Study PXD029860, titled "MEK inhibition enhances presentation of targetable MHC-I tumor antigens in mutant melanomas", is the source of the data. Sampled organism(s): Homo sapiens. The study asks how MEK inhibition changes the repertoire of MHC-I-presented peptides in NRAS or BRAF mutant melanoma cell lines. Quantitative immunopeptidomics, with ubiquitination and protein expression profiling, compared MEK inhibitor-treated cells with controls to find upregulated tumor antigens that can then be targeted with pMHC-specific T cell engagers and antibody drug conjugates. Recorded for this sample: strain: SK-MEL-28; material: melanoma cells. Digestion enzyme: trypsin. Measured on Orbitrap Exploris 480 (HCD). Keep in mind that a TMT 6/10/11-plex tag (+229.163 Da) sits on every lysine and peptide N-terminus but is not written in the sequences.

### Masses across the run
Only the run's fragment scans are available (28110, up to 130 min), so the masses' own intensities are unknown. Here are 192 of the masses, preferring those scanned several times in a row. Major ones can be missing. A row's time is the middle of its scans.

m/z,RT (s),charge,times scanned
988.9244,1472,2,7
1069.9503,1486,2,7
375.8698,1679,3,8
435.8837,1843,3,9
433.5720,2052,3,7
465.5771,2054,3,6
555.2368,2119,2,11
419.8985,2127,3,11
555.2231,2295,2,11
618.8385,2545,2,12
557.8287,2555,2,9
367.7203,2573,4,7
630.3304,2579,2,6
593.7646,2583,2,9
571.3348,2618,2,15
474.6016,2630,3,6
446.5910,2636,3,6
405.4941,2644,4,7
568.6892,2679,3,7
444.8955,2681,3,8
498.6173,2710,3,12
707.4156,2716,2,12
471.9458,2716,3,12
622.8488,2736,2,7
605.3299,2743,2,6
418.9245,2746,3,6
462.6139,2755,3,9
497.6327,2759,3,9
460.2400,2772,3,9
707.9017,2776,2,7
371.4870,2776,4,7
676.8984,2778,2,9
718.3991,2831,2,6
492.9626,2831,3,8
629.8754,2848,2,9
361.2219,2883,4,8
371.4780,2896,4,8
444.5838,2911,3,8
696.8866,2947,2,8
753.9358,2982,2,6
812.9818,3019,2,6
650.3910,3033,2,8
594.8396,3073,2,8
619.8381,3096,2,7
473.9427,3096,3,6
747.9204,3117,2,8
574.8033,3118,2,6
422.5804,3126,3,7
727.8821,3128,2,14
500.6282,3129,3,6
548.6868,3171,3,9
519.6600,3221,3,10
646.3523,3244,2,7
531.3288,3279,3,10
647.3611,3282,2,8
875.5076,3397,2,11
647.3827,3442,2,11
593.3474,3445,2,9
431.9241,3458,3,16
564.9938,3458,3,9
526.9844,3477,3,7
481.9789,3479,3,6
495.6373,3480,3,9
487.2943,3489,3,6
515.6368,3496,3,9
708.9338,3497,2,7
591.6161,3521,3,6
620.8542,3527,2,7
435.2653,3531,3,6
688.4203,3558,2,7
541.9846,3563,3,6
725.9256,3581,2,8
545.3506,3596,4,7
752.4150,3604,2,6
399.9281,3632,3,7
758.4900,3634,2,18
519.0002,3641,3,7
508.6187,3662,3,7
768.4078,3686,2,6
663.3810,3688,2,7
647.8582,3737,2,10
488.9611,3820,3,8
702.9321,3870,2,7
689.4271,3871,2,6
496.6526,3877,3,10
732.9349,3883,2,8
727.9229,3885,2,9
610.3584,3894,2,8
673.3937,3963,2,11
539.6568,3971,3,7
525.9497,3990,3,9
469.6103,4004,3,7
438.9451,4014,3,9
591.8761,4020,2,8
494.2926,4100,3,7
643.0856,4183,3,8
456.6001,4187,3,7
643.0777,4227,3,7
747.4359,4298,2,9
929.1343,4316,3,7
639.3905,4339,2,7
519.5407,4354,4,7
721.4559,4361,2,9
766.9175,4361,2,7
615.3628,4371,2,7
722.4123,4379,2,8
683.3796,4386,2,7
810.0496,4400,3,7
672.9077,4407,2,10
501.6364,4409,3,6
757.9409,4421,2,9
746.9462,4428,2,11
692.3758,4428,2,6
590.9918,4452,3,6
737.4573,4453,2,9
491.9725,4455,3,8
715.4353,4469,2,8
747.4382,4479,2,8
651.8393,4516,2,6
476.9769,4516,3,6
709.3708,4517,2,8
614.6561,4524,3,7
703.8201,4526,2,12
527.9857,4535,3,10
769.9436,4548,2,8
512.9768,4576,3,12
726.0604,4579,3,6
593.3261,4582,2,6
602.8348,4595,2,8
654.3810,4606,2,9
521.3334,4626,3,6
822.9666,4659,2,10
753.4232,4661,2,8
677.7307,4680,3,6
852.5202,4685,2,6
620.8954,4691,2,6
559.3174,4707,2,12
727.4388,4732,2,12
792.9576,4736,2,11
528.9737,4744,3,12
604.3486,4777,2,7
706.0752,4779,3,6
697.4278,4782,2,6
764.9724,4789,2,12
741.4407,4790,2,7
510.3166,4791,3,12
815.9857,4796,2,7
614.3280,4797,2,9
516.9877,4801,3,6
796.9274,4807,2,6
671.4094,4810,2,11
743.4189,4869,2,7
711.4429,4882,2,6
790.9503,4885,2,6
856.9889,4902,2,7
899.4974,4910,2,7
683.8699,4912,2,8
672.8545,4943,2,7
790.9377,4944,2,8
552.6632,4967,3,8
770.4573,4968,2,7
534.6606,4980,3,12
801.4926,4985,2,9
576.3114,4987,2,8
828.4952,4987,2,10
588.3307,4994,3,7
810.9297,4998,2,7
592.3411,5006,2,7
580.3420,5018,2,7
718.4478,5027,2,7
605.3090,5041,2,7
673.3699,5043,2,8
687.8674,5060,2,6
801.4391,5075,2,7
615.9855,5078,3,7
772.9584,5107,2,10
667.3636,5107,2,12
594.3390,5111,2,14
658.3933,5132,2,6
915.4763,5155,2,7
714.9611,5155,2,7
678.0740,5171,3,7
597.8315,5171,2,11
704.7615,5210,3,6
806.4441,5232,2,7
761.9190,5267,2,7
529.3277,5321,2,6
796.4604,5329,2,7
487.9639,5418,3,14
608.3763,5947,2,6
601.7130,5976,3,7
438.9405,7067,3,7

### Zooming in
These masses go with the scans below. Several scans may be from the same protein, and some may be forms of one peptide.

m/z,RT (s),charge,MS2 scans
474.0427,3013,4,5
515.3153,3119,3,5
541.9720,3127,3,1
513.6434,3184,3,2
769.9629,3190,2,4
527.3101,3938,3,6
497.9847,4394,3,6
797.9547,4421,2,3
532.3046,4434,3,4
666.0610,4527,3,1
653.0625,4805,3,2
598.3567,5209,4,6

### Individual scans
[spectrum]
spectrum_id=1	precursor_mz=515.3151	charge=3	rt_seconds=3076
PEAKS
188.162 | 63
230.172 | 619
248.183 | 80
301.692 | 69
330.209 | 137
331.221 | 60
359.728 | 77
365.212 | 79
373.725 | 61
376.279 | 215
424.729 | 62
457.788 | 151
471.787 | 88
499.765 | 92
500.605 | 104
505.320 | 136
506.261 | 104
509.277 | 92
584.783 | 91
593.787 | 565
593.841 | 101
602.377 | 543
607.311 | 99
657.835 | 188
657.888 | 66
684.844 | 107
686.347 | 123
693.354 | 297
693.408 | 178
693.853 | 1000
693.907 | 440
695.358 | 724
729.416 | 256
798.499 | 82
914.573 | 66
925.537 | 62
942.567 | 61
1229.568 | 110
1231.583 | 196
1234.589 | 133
Shortlist: {"SVSRSPVPEK": "secure, 99%"}
Protein: Serine/arginine-rich splicing factor 5 (SRSF5, Q13243)
Fragment assignments:
| m/z | ion |
|---|---|
| 230.172 | cleaved tag |
| 602.377 | y3 |
| 729.416 | b5-NH3 |
| 376.279 | y1 |
| 330.209 | b4^2+ |
| 505.320 | y2 |
| 471.787 | b7^2+ |
| 798.499 | y5 |
| 365.212 | b5-NH3^2+ |
| 301.692 | y3^2+ |
| 914.573 | a7 |
| 925.537 | b7-NH3 |
| 373.725 | b5^2+ |
| 942.567 | b7 |

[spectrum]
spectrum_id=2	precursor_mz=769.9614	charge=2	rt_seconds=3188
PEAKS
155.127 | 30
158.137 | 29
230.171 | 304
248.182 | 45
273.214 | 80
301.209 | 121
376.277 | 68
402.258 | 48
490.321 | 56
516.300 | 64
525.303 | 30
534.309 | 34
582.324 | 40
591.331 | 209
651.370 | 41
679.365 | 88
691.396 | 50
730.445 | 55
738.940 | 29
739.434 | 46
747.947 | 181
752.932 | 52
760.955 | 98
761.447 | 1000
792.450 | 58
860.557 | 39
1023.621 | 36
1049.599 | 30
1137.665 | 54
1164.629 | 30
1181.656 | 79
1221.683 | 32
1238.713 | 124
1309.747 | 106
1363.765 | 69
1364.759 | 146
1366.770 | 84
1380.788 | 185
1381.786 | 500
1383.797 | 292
Shortlist: {"ATNYITRNK": "secure, 99%"}
Protein: Pescadillo homolog (PES1, O00541)
Fragment assignments:
| m/z | ion |
|---|---|
| 761.447 | precursor-NH3^2+ |
| 230.171 | cleaved tag |
| 1238.713 | y8 |
| 301.209 | b1 |
| 760.955 | precursor-H2O^2+ |
| 679.365 | b4 |
| 273.214 | a1 |
| 376.277 | y1 |
| 516.300 | b3 |
| 792.450 | b5 |
| 490.321 | y2 |
| 730.445 | y4-NH3 |
| 1137.665 | y7 |
| 402.258 | b2 |
| 651.370 | a4 |
| 582.324 | b8^2+ |
| 860.557 | y5 |
| 1023.621 | y6 |
| 534.309 | internal-YITR |
| 1221.683 | y8-NH3 |
| 525.303 | b7^2+ |
| 1049.599 | b7 |

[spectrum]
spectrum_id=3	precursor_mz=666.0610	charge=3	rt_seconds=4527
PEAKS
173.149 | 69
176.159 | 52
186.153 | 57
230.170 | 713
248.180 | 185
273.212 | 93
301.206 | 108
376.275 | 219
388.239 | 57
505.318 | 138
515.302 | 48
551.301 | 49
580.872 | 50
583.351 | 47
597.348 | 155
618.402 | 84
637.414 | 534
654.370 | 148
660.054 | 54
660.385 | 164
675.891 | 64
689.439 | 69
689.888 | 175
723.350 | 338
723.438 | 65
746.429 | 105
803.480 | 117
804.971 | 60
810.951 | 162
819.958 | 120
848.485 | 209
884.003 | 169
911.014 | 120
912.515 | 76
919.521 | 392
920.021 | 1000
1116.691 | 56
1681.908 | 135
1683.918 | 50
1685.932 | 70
Shortlist: {"ASYGDLKNAIEK": "secure, 99%"}
Protein: Serine/arginine-rich splicing factor 5 (SRSF5, Q13243)
Fragment assignments:
| m/z | ion |
|---|---|
| 230.170 | cleaved tag |
| 637.414 | y7^2+ |
| 723.350 | b5 |
| 376.275 | y1 |
| 848.485 | y11^2+ |
| 689.888 | b9^2+ |
| 660.385 | precursor-NH3^3+ |
| 810.951 | b11^2+ |
| 597.348 | b7^2+ |
| 654.370 | b8^2+ |
| 505.318 | y2 |
| 803.480 | y5 |
| 301.206 | b1 |
| 746.429 | b10^2+ |
| 273.212 | a1 |
| 618.402 | y3 |
| 689.439 | y4 |
| 723.438 | y9^2+ |
| 804.971 | y10^2+ |
| 388.239 | b2 |
| 660.054 | precursor-H2O^3+ |
| 580.872 | y6^2+ |
| 551.301 | b3 |

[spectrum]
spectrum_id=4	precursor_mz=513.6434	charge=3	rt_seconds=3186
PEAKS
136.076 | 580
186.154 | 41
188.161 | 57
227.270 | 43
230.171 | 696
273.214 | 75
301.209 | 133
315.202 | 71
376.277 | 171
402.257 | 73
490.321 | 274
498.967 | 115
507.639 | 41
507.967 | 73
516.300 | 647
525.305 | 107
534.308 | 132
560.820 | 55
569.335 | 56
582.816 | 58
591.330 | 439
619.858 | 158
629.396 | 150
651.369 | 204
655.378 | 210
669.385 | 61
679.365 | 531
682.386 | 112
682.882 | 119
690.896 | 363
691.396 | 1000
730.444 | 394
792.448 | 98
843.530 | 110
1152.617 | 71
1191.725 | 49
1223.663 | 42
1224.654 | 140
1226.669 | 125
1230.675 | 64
Same neutral mass as scan 2, at another charge and at about the same time. Recurring here: scan 2's b1, b2, b3, b4, b5, b7^2+, y1 and y2.
Shortlist: {"ATNYITRNK": "secure, 99%"}
Protein: Pescadillo homolog (PES1, O00541)
Fragment assignments:
| m/z | ion |
|---|---|
| 230.171 | cleaved tag |
| 516.300 | b3 |
| 136.076 | imm Y |
| 679.365 | b4 |
| 730.444 | y4-NH3 |
| 490.321 | y2 |
| 651.369 | a4 |
| 376.277 | y1 |
| 619.858 | y8^2+ |
| 629.396 | y3-NH3 |
| 301.209 | b1 |
| 534.308 | internal-YITR |
| 843.530 | y5-NH3 |
| 525.305 | b7^2+ |
| 792.448 | b5 |
| 273.214 | a1 |
| 507.967 | precursor-NH3^3+ |
| 402.257 | b2 |
| 315.202 | y3-NH3^2+ |
| 569.335 | y7^2+ |
| 560.820 | y7-NH3^2+ |
| 507.639 | precursor-H2O^3+ |

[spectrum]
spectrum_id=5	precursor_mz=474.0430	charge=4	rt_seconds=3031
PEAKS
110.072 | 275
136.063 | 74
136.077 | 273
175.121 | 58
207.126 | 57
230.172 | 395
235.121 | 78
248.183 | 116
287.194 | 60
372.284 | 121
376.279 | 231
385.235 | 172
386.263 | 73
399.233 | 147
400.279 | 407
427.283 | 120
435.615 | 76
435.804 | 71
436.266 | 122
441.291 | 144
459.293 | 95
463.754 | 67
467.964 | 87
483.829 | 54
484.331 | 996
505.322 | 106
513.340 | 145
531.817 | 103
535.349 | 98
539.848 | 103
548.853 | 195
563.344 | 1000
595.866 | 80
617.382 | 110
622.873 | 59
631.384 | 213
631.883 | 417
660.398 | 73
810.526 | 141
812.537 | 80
Shortlist: {"GIYPHEPKHK": "secure, 99%"}
Protein: Pescadillo homolog (PES1, O00541)
Fragment assignments:
| m/z | ion |
|---|---|
| 563.344 | b3 |
| 484.331 | y4^2+ |
| 400.279 | b2 |
| 230.172 | cleaved tag |
| 110.072 | imm H |
| 136.077 | imm Y |
| 376.279 | y1 |
| 548.853 | y5^2+ |
| 399.233 | b5^2+ |
| 513.340 | y2 |
| 372.284 | a2 |
| 617.382 | y6^2+ |
| 539.848 | y5-H2O^2+ |
| 535.349 | a3 |
| 235.121 | internal-PH |
| 660.398 | b4 |
| 435.804 | y3^2+ |
| 463.754 | b6^2+ |
| 287.194 | b1 |
| 207.126 | internal-PH-CO |

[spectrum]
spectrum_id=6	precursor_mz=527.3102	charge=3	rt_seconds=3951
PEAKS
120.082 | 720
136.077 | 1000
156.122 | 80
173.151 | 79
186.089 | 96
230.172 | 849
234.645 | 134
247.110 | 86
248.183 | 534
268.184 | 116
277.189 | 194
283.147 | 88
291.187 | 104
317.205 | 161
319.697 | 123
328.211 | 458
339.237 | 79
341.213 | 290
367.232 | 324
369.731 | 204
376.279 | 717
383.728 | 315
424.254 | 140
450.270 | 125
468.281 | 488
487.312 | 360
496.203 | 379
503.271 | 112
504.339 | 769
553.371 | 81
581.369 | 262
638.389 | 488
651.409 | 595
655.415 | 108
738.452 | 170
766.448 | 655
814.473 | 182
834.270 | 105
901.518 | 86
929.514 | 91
Shortlist: {"HTLGQYFQK": "secure, 99%"}
Protein: Transmembrane glycoprotein NMB (GPNMB, Q14956)
Fragment assignments:
| m/z | ion |
|---|---|
| 136.077 | imm Y |
| 230.172 | cleaved tag |
| 504.339 | y2 |
| 120.082 | imm F |
| 376.279 | y1 |
| 766.448 | b5 |
| 651.409 | y3 |
| 468.281 | b2 |
| 638.389 | b4 |
| 487.312 | y2-NH3 |
| 367.232 | b1 |
| 383.728 | b5^2+ |
| 581.369 | b3 |
| 814.473 | y4 |
| 738.452 | a5 |
| 234.645 | b2^2+ |
| 450.270 | b2-H2O |
| 319.697 | b4^2+ |
| 291.187 | b3^2+ |
| 186.089 | internal-GQ |
| 929.514 | b6 |
| 901.518 | a6 |
| 553.371 | a3 |
| 339.237 | a1 |

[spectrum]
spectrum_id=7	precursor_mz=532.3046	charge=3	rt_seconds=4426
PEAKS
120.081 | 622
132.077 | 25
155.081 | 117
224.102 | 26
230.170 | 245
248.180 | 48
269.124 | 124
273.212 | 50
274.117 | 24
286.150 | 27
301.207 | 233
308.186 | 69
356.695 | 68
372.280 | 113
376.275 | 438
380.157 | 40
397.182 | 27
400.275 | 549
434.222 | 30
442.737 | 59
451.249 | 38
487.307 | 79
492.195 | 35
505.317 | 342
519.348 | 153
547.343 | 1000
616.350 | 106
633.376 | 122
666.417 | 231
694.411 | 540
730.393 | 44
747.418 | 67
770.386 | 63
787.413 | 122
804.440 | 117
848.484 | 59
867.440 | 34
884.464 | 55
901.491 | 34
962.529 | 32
Shortlist: {"AVFFPGNQEK": "secure, 99%"}
Protein: Transmembrane glycoprotein NMB (GPNMB, Q14956)
Fragment assignments:
| m/z | ion |
|---|---|
| 547.343 | b3 |
| 120.081 | imm F |
| 400.275 | b2 |
| 694.411 | b4 |
| 376.275 | y1 |
| 505.317 | y2 |
| 230.170 | cleaved tag |
| 301.207 | b1 |
| 666.417 | a4 |
| 519.348 | a3 |
| 269.124 | internal-PGN |
| 787.413 | y5-NH3 |
| 633.376 | y3 |
| 804.440 | y5 |
| 155.081 | internal-PG |
| 372.280 | a2 |
| 616.350 | y3-NH3 |
| 487.307 | y2-H2O |
| 308.186 | y3-H2O^2+ |
| 747.418 | y4 |
| 442.737 | y6-NH3^2+ |
| 848.484 | b6 |
| 884.464 | y6-NH3 |
| 273.212 | a1 |
| 730.393 | y4-NH3 |
| 451.249 | y6^2+ |
| 901.491 | y6 |
| 962.529 | b7 |
| 397.182 | internal-PGNQ |

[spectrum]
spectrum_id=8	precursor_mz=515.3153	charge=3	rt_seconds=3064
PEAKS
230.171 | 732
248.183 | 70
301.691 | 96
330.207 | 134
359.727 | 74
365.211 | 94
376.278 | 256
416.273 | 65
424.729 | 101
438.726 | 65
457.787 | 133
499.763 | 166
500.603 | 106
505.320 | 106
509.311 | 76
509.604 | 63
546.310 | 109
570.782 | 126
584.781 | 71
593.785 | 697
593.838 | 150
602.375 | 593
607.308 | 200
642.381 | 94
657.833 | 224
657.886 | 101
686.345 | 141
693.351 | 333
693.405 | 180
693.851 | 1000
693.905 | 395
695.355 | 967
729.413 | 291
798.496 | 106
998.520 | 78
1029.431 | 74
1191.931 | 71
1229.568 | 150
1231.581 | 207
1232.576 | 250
Same precursor as scan 1 and at about the same time. Recurring here: scan 1's b4^2+, y1, y2, y3, y3^2+ and y5.
Shortlist: {"SVSRSPVPEK": "secure, 99%"}
Protein: Serine/arginine-rich splicing factor 5 (SRSF5, Q13243)
Fragment assignments:
| m/z | ion |
|---|---|
| 230.171 | cleaved tag |
| 602.375 | y3 |
| 729.413 | b5-NH3 |
| 376.278 | y1 |
| 330.207 | b4^2+ |
| 798.496 | y5 |
| 505.320 | y2 |
| 301.691 | y3^2+ |
| 642.381 | b4-NH3 |
| 365.211 | b5-NH3^2+ |
| 509.311 | precursor-H2O^3+ |
| 416.273 | b2 |

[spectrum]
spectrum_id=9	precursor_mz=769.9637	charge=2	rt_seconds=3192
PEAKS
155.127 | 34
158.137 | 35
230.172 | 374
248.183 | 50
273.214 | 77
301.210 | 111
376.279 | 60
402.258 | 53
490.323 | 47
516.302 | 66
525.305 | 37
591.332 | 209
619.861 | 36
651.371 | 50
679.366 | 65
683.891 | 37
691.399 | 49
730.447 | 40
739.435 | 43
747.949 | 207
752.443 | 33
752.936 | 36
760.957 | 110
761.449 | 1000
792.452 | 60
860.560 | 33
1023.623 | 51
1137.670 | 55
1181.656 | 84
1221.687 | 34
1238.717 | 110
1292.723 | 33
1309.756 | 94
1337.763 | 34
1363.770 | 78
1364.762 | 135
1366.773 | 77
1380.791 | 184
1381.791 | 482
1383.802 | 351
Same neutral mass as scan 4, in a different charge state and at about the same time. Shared peaks include that scan's b2, b3, b4, b5, b7^2+, y1, y2 and y8^2+.
Shortlist: {"ATNYITRNK": "secure, 99%"}
Protein: Pescadillo homolog (PES1, O00541)
Fragment assignments:
| m/z | ion |
|---|---|
| 761.449 | precursor-NH3^2+ |
| 230.172 | cleaved tag |
| 301.210 | b1 |
| 760.957 | precursor-H2O^2+ |
| 1238.717 | y8 |
| 273.214 | a1 |
| 516.302 | b3 |
| 679.366 | b4 |
| 792.452 | b5 |
| 376.279 | y1 |
| 1137.670 | y7 |
| 402.258 | b2 |
| 1023.623 | y6 |
| 651.371 | a4 |
| 490.323 | y2 |
| 730.447 | y4-NH3 |
| 525.305 | b7^2+ |
| 619.861 | y8^2+ |
| 1221.687 | y8-NH3 |
| 860.560 | y5 |

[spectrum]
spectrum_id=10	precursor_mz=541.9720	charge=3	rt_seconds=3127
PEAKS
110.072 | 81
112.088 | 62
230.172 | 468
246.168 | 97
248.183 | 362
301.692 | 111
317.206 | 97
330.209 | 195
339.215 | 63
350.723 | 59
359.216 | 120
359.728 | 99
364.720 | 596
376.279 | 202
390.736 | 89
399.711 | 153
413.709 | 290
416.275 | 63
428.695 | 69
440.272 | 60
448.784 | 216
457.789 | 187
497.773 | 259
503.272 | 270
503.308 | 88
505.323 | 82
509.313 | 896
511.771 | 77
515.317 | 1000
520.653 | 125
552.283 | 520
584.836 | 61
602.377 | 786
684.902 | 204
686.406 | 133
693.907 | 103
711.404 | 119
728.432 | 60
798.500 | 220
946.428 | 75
Relative to scan 8, this peptide measures about 79.97 Da heavier. The peaks in common include that scan's b2, b4^2+, y1, y2, y3, y3^2+ and y5.
Shortlist: {"SVSRS(ph)PVPEK": "secure, 99%"}
Protein: Serine/arginine-rich splicing factor 5 (SRSF5, Q13243)
Fragment assignments:
| m/z | ion |
|---|---|
| 509.313 | precursor-H3PO4^3+ |
| 602.377 | y3 |
| 364.720 | b5-H3PO4^2+ |
| 230.172 | cleaved tag |
| 413.709 | b5^2+ |
| 798.500 | y5 |
| 376.279 | y1 |
| 330.209 | b4^2+ |
| 301.692 | y3^2+ |
| 317.206 | b1 |
| 503.308 | b3 |
| 505.323 | y2 |
| 511.771 | b7^2+ |
| 416.275 | b2 |
| 112.088 | imm R-NH3 |
| 728.432 | b5-H3PO4 |

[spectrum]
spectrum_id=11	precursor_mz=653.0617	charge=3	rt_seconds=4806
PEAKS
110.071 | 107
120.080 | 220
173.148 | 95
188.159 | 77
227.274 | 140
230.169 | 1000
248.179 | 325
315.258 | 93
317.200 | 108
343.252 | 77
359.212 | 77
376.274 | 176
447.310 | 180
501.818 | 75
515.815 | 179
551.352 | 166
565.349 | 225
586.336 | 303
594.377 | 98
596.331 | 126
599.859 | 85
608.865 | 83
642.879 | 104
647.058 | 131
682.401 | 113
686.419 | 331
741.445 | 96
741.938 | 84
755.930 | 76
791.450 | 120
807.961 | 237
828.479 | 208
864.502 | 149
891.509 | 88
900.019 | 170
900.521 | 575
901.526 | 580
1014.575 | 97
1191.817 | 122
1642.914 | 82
Shortlist: {"IQDKSVSFFAK": "secure, 99%"}
Protein: Elongator complex protein 6 (ELP6, Q0PNE2)
Fragment assignments:
| m/z | ion |
|---|---|
| 230.169 | cleaved tag |
| 686.419 | y8^2+ |
| 586.336 | b3 |
| 807.961 | y10^2+ |
| 565.349 | b6^2+ |
| 120.080 | imm F |
| 828.479 | y5 |
| 447.310 | y2 |
| 515.815 | b5^2+ |
| 376.274 | y1 |
| 647.058 | precursor-H2O^3+ |
| 791.450 | b10^2+ |
| 682.401 | b8^2+ |
| 594.377 | y3 |
| 1014.575 | y7 |
| 741.445 | y4 |
| 315.258 | a1 |
| 599.859 | b7-H2O^2+ |
| 608.865 | b7^2+ |
| 343.252 | b1 |
| 755.930 | b9^2+ |

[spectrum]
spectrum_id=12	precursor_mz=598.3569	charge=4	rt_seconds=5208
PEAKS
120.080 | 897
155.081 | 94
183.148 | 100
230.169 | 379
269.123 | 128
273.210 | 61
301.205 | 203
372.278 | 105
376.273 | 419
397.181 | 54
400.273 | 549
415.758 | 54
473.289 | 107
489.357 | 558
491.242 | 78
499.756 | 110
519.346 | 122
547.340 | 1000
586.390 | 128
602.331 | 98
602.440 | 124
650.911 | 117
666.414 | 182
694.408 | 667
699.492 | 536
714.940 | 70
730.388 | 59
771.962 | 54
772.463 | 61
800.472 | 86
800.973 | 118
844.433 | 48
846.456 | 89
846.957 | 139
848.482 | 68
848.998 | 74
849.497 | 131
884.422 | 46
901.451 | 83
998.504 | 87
Relative to scan 7, this peptide measures about 795.51 Da heavier. The peaks in common include that scan's b1, b2, b3, b4, b6 and y1. Shifted by that mass, divided by the ion's charge: that scan's y6^2+ to 848.998 (y11^2+ here).
Shortlist: {"AVFFPGNQEKDPLLK": "secure, 99%"}
Protein: Transmembrane glycoprotein NMB (GPNMB, Q14956)
Fragment assignments:
| m/z | ion |
|---|---|
| 547.340 | b3 |
| 120.080 | imm F |
| 694.408 | b4 |
| 489.357 | y2 |
| 400.273 | b2 |
| 699.492 | y4 |
| 376.273 | y1 |
| 230.169 | cleaved tag |
| 301.205 | b1 |
| 666.414 | a4 |
| 846.957 | b11^2+ isotope |
| 849.497 | y11^2+ isotope |
| 269.123 | internal-PGN |
| 586.390 | y6^2+ |
| 602.440 | y3 |
| 519.346 | a3 |
| 800.973 | y10^2+ isotope |
| 650.911 | y7^2+ |
| 473.289 | internal-KD |
| 372.278 | a2 |
| 602.331 | internal-EKD |
| 155.081 | internal-PG |
| 846.456 | b11^2+ |
| 800.472 | y10^2+ |
| 848.998 | y11^2+ |
| 714.940 | y8^2+ |
| 848.482 | b6 |
| 273.210 | a1 |
| 772.463 | y9^2+ isotope |
| 730.388 | internal-QEKD |
| 397.181 | internal-PGNQ |
| 771.962 | y9^2+ |

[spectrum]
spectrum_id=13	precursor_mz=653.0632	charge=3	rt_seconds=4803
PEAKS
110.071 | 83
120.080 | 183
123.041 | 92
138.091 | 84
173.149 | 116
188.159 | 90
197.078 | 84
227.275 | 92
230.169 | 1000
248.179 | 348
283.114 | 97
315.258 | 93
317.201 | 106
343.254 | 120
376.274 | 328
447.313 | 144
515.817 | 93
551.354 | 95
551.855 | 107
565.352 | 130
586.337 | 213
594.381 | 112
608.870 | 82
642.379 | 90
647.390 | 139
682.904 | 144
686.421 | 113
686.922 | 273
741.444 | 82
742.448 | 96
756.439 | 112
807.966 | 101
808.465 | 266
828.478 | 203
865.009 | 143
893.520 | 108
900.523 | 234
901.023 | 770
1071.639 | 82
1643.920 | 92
The same precursor as scan 11 and at about the same time. Shared peaks include that scan's b7^2+, y1, y2, y3, y4, y5, y8^2+ and y10^2+.
Shortlist: {"IQDKSVSFFAK": "secure, 99%"}
Protein: Elongator complex protein 6 (ELP6, Q0PNE2)
Fragment assignments:
| m/z | ion |
|---|---|
| 230.169 | cleaved tag |
| 376.274 | y1 |
| 586.337 | b3 |
| 828.478 | y5 |
| 120.080 | imm F |
| 447.313 | y2 |
| 647.390 | precursor-NH3^3+ |
| 565.352 | b6^2+ |
| 343.254 | b1 |
| 686.421 | y8^2+ |
| 594.381 | y3 |
| 807.966 | y10^2+ |
| 515.817 | b5^2+ |
| 315.258 | a1 |
| 741.444 | y4 |
| 608.870 | b7^2+ |

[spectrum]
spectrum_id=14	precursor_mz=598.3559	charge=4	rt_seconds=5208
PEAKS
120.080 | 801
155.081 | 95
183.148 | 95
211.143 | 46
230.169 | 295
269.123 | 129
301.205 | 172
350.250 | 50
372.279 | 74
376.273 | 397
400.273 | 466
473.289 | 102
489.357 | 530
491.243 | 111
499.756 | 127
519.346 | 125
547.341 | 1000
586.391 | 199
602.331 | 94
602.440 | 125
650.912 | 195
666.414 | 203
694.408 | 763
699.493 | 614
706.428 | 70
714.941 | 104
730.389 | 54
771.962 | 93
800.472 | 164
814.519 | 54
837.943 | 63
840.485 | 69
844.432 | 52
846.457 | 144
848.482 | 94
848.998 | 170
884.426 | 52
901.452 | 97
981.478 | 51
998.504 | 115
Same precursor as scan 12 and at about the same time. Recurring here: scan 12's y3, y4, y6^2+, y7^2+, y8^2+, y9^2+, y10^2+ and y11^2+.
Shortlist: {"AVFFPGNQEKDPLLK": "secure, 99%"}
Protein: Transmembrane glycoprotein NMB (GPNMB, Q14956)
Fragment assignments:
| m/z | ion |
|---|---|
| 547.341 | b3 |
| 120.080 | imm F |
| 694.408 | b4 |
| 699.493 | y4 |
| 489.357 | y2 |
| 400.273 | b2 |
| 376.273 | y1 |
| 230.169 | cleaved tag |
| 666.414 | a4 |
| 586.391 | y6^2+ |
| 650.912 | y7^2+ |
| 301.205 | b1 |
| 848.998 | y11^2+ |
| 800.472 | y10^2+ |
| 846.457 | b11^2+ |
| 269.123 | internal-PGN |
| 519.346 | a3 |
| 602.440 | y3 |
| 714.941 | y8^2+ |
| 473.289 | internal-KD |
| 155.081 | internal-PG |
| 183.148 | internal-PL-CO |
| 602.331 | internal-EKD |
| 848.482 | b6 |
| 771.962 | y9^2+ |
| 372.279 | a2 |
| 706.428 | y8-NH3^2+ |
| 840.485 | y11-NH3^2+ |
| 837.943 | b11-NH3^2+ |
| 814.519 | y5 |
| 730.389 | internal-QEKD |
| 350.250 | y4^2+ |
| 211.143 | internal-PL |

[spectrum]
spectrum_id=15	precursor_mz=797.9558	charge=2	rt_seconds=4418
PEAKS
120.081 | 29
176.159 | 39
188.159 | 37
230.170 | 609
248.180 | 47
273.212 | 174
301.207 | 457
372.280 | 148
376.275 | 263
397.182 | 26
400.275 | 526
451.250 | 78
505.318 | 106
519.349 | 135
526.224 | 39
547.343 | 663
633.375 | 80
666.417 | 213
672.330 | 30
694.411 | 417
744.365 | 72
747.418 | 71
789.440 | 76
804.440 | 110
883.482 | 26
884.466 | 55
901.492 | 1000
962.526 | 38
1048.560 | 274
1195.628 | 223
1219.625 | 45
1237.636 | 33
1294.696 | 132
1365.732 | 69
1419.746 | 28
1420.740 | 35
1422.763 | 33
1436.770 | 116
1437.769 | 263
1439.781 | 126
The same neutral mass as scan 7, at another charge and at about the same time. Shared peaks include scan 7's b7, y1, y2, y3, y4, y5, y6 and y6^2+.
Shortlist: {"AVFFPGNQEK": "secure, 99%"}
Protein: Transmembrane glycoprotein NMB (GPNMB, Q14956)
Fragment assignments:
| m/z | ion |
|---|---|
| 901.492 | y6 |
| 547.343 | b3 |
| 230.170 | cleaved tag |
| 400.275 | b2 |
| 301.207 | b1 |
| 694.411 | b4 |
| 1048.560 | y7 |
| 376.275 | y1 |
| 1195.628 | y8 |
| 666.417 | a4 |
| 273.212 | a1 |
| 372.280 | a2 |
| 519.349 | a3 |
| 1294.696 | y9 |
| 804.440 | y5 |
| 505.318 | y2 |
| 633.375 | y3 |
| 451.250 | y6^2+ |
| 789.440 | precursor-NH3^2+ |
| 747.418 | y4 |
| 884.466 | y6-NH3 |
| 1219.625 | b9 |
| 526.224 | internal-PGNQE |
| 962.526 | b7 |
| 120.081 | imm F |
| 397.182 | internal-PGNQ |
| 883.482 | y6-H2O |

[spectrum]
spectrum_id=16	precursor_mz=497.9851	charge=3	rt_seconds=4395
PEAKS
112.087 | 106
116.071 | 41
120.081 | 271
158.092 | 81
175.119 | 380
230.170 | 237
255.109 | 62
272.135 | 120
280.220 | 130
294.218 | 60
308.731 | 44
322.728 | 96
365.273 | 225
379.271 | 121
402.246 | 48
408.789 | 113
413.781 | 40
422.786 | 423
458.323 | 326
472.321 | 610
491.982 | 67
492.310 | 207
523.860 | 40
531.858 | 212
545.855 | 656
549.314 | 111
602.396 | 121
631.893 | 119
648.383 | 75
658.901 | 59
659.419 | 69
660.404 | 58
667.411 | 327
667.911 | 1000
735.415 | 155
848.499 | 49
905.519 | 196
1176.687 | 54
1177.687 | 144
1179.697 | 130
Shortlist: {"KGLSVFLNR": "secure, 99%"}
Protein: Transmembrane glycoprotein NMB (GPNMB, Q14956)
Fragment assignments:
| m/z | ion |
|---|---|
| 545.855 | b6^2+ |
| 472.321 | b5^2+ |
| 422.786 | b4^2+ |
| 175.119 | y1 |
| 120.081 | imm F |
| 230.170 | cleaved tag |
| 492.310 | precursor-NH3^3+ |
| 905.519 | y8 |
| 735.415 | y6 |
| 602.396 | b7^2+ |
| 379.271 | b3^2+ |
| 272.135 | y2-NH3 |
| 549.314 | y4 |
| 112.087 | imm R-NH3 |
| 322.728 | b2^2+ |
| 158.092 | y1-NH3 |
| 648.383 | y5 |
| 659.419 | b8^2+ |
| 491.982 | precursor-H2O^3+ |
| 294.218 | b1^2+ |
| 848.499 | y7 |
| 402.246 | y3 |
| 413.781 | b4-H2O^2+ |

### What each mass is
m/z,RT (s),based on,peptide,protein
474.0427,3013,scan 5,GIYPHEPKHK,PES1
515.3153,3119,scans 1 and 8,SVSRSPVPEK,SRSF5
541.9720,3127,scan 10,SVSRS(ph)PVPEK,SRSF5
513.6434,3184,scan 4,ATNYITRNK,PES1
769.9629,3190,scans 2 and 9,ATNYITRNK,PES1
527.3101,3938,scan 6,HTLGQYFQK,GPNMB
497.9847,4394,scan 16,KGLSVFLNR,GPNMB
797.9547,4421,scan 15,AVFFPGNQEK,GPNMB
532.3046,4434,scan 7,AVFFPGNQEK,GPNMB
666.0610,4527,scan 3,ASYGDLKNAIEK,SRSF5
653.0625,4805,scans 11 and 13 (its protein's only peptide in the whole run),IQDKSVSFFAK,ELP6 (rests on one peptide)
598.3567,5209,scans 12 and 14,AVFFPGNQEKDPLLK,GPNMB

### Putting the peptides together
- Scans 1, 3, 8 and 10: 2 peptides of Serine/arginine-rich splicing factor 5 (SRSF5, Q13243). These scans cover residues 152-163 and 229-238 of its 272 residues.
- Scans 2, 4, 5 and 9: 2 peptides of Pescadillo homolog (PES1, O00541). These scans cover residues 14-22 and 42-51 of its 588 residues.
- Scans 6, 7, 12, 14, 15 and 16: 4 peptides of Transmembrane glycoprotein NMB (GPNMB, Q14956). These scans cover residues 178-186, 539-547 and 550-564 of its 572 residues.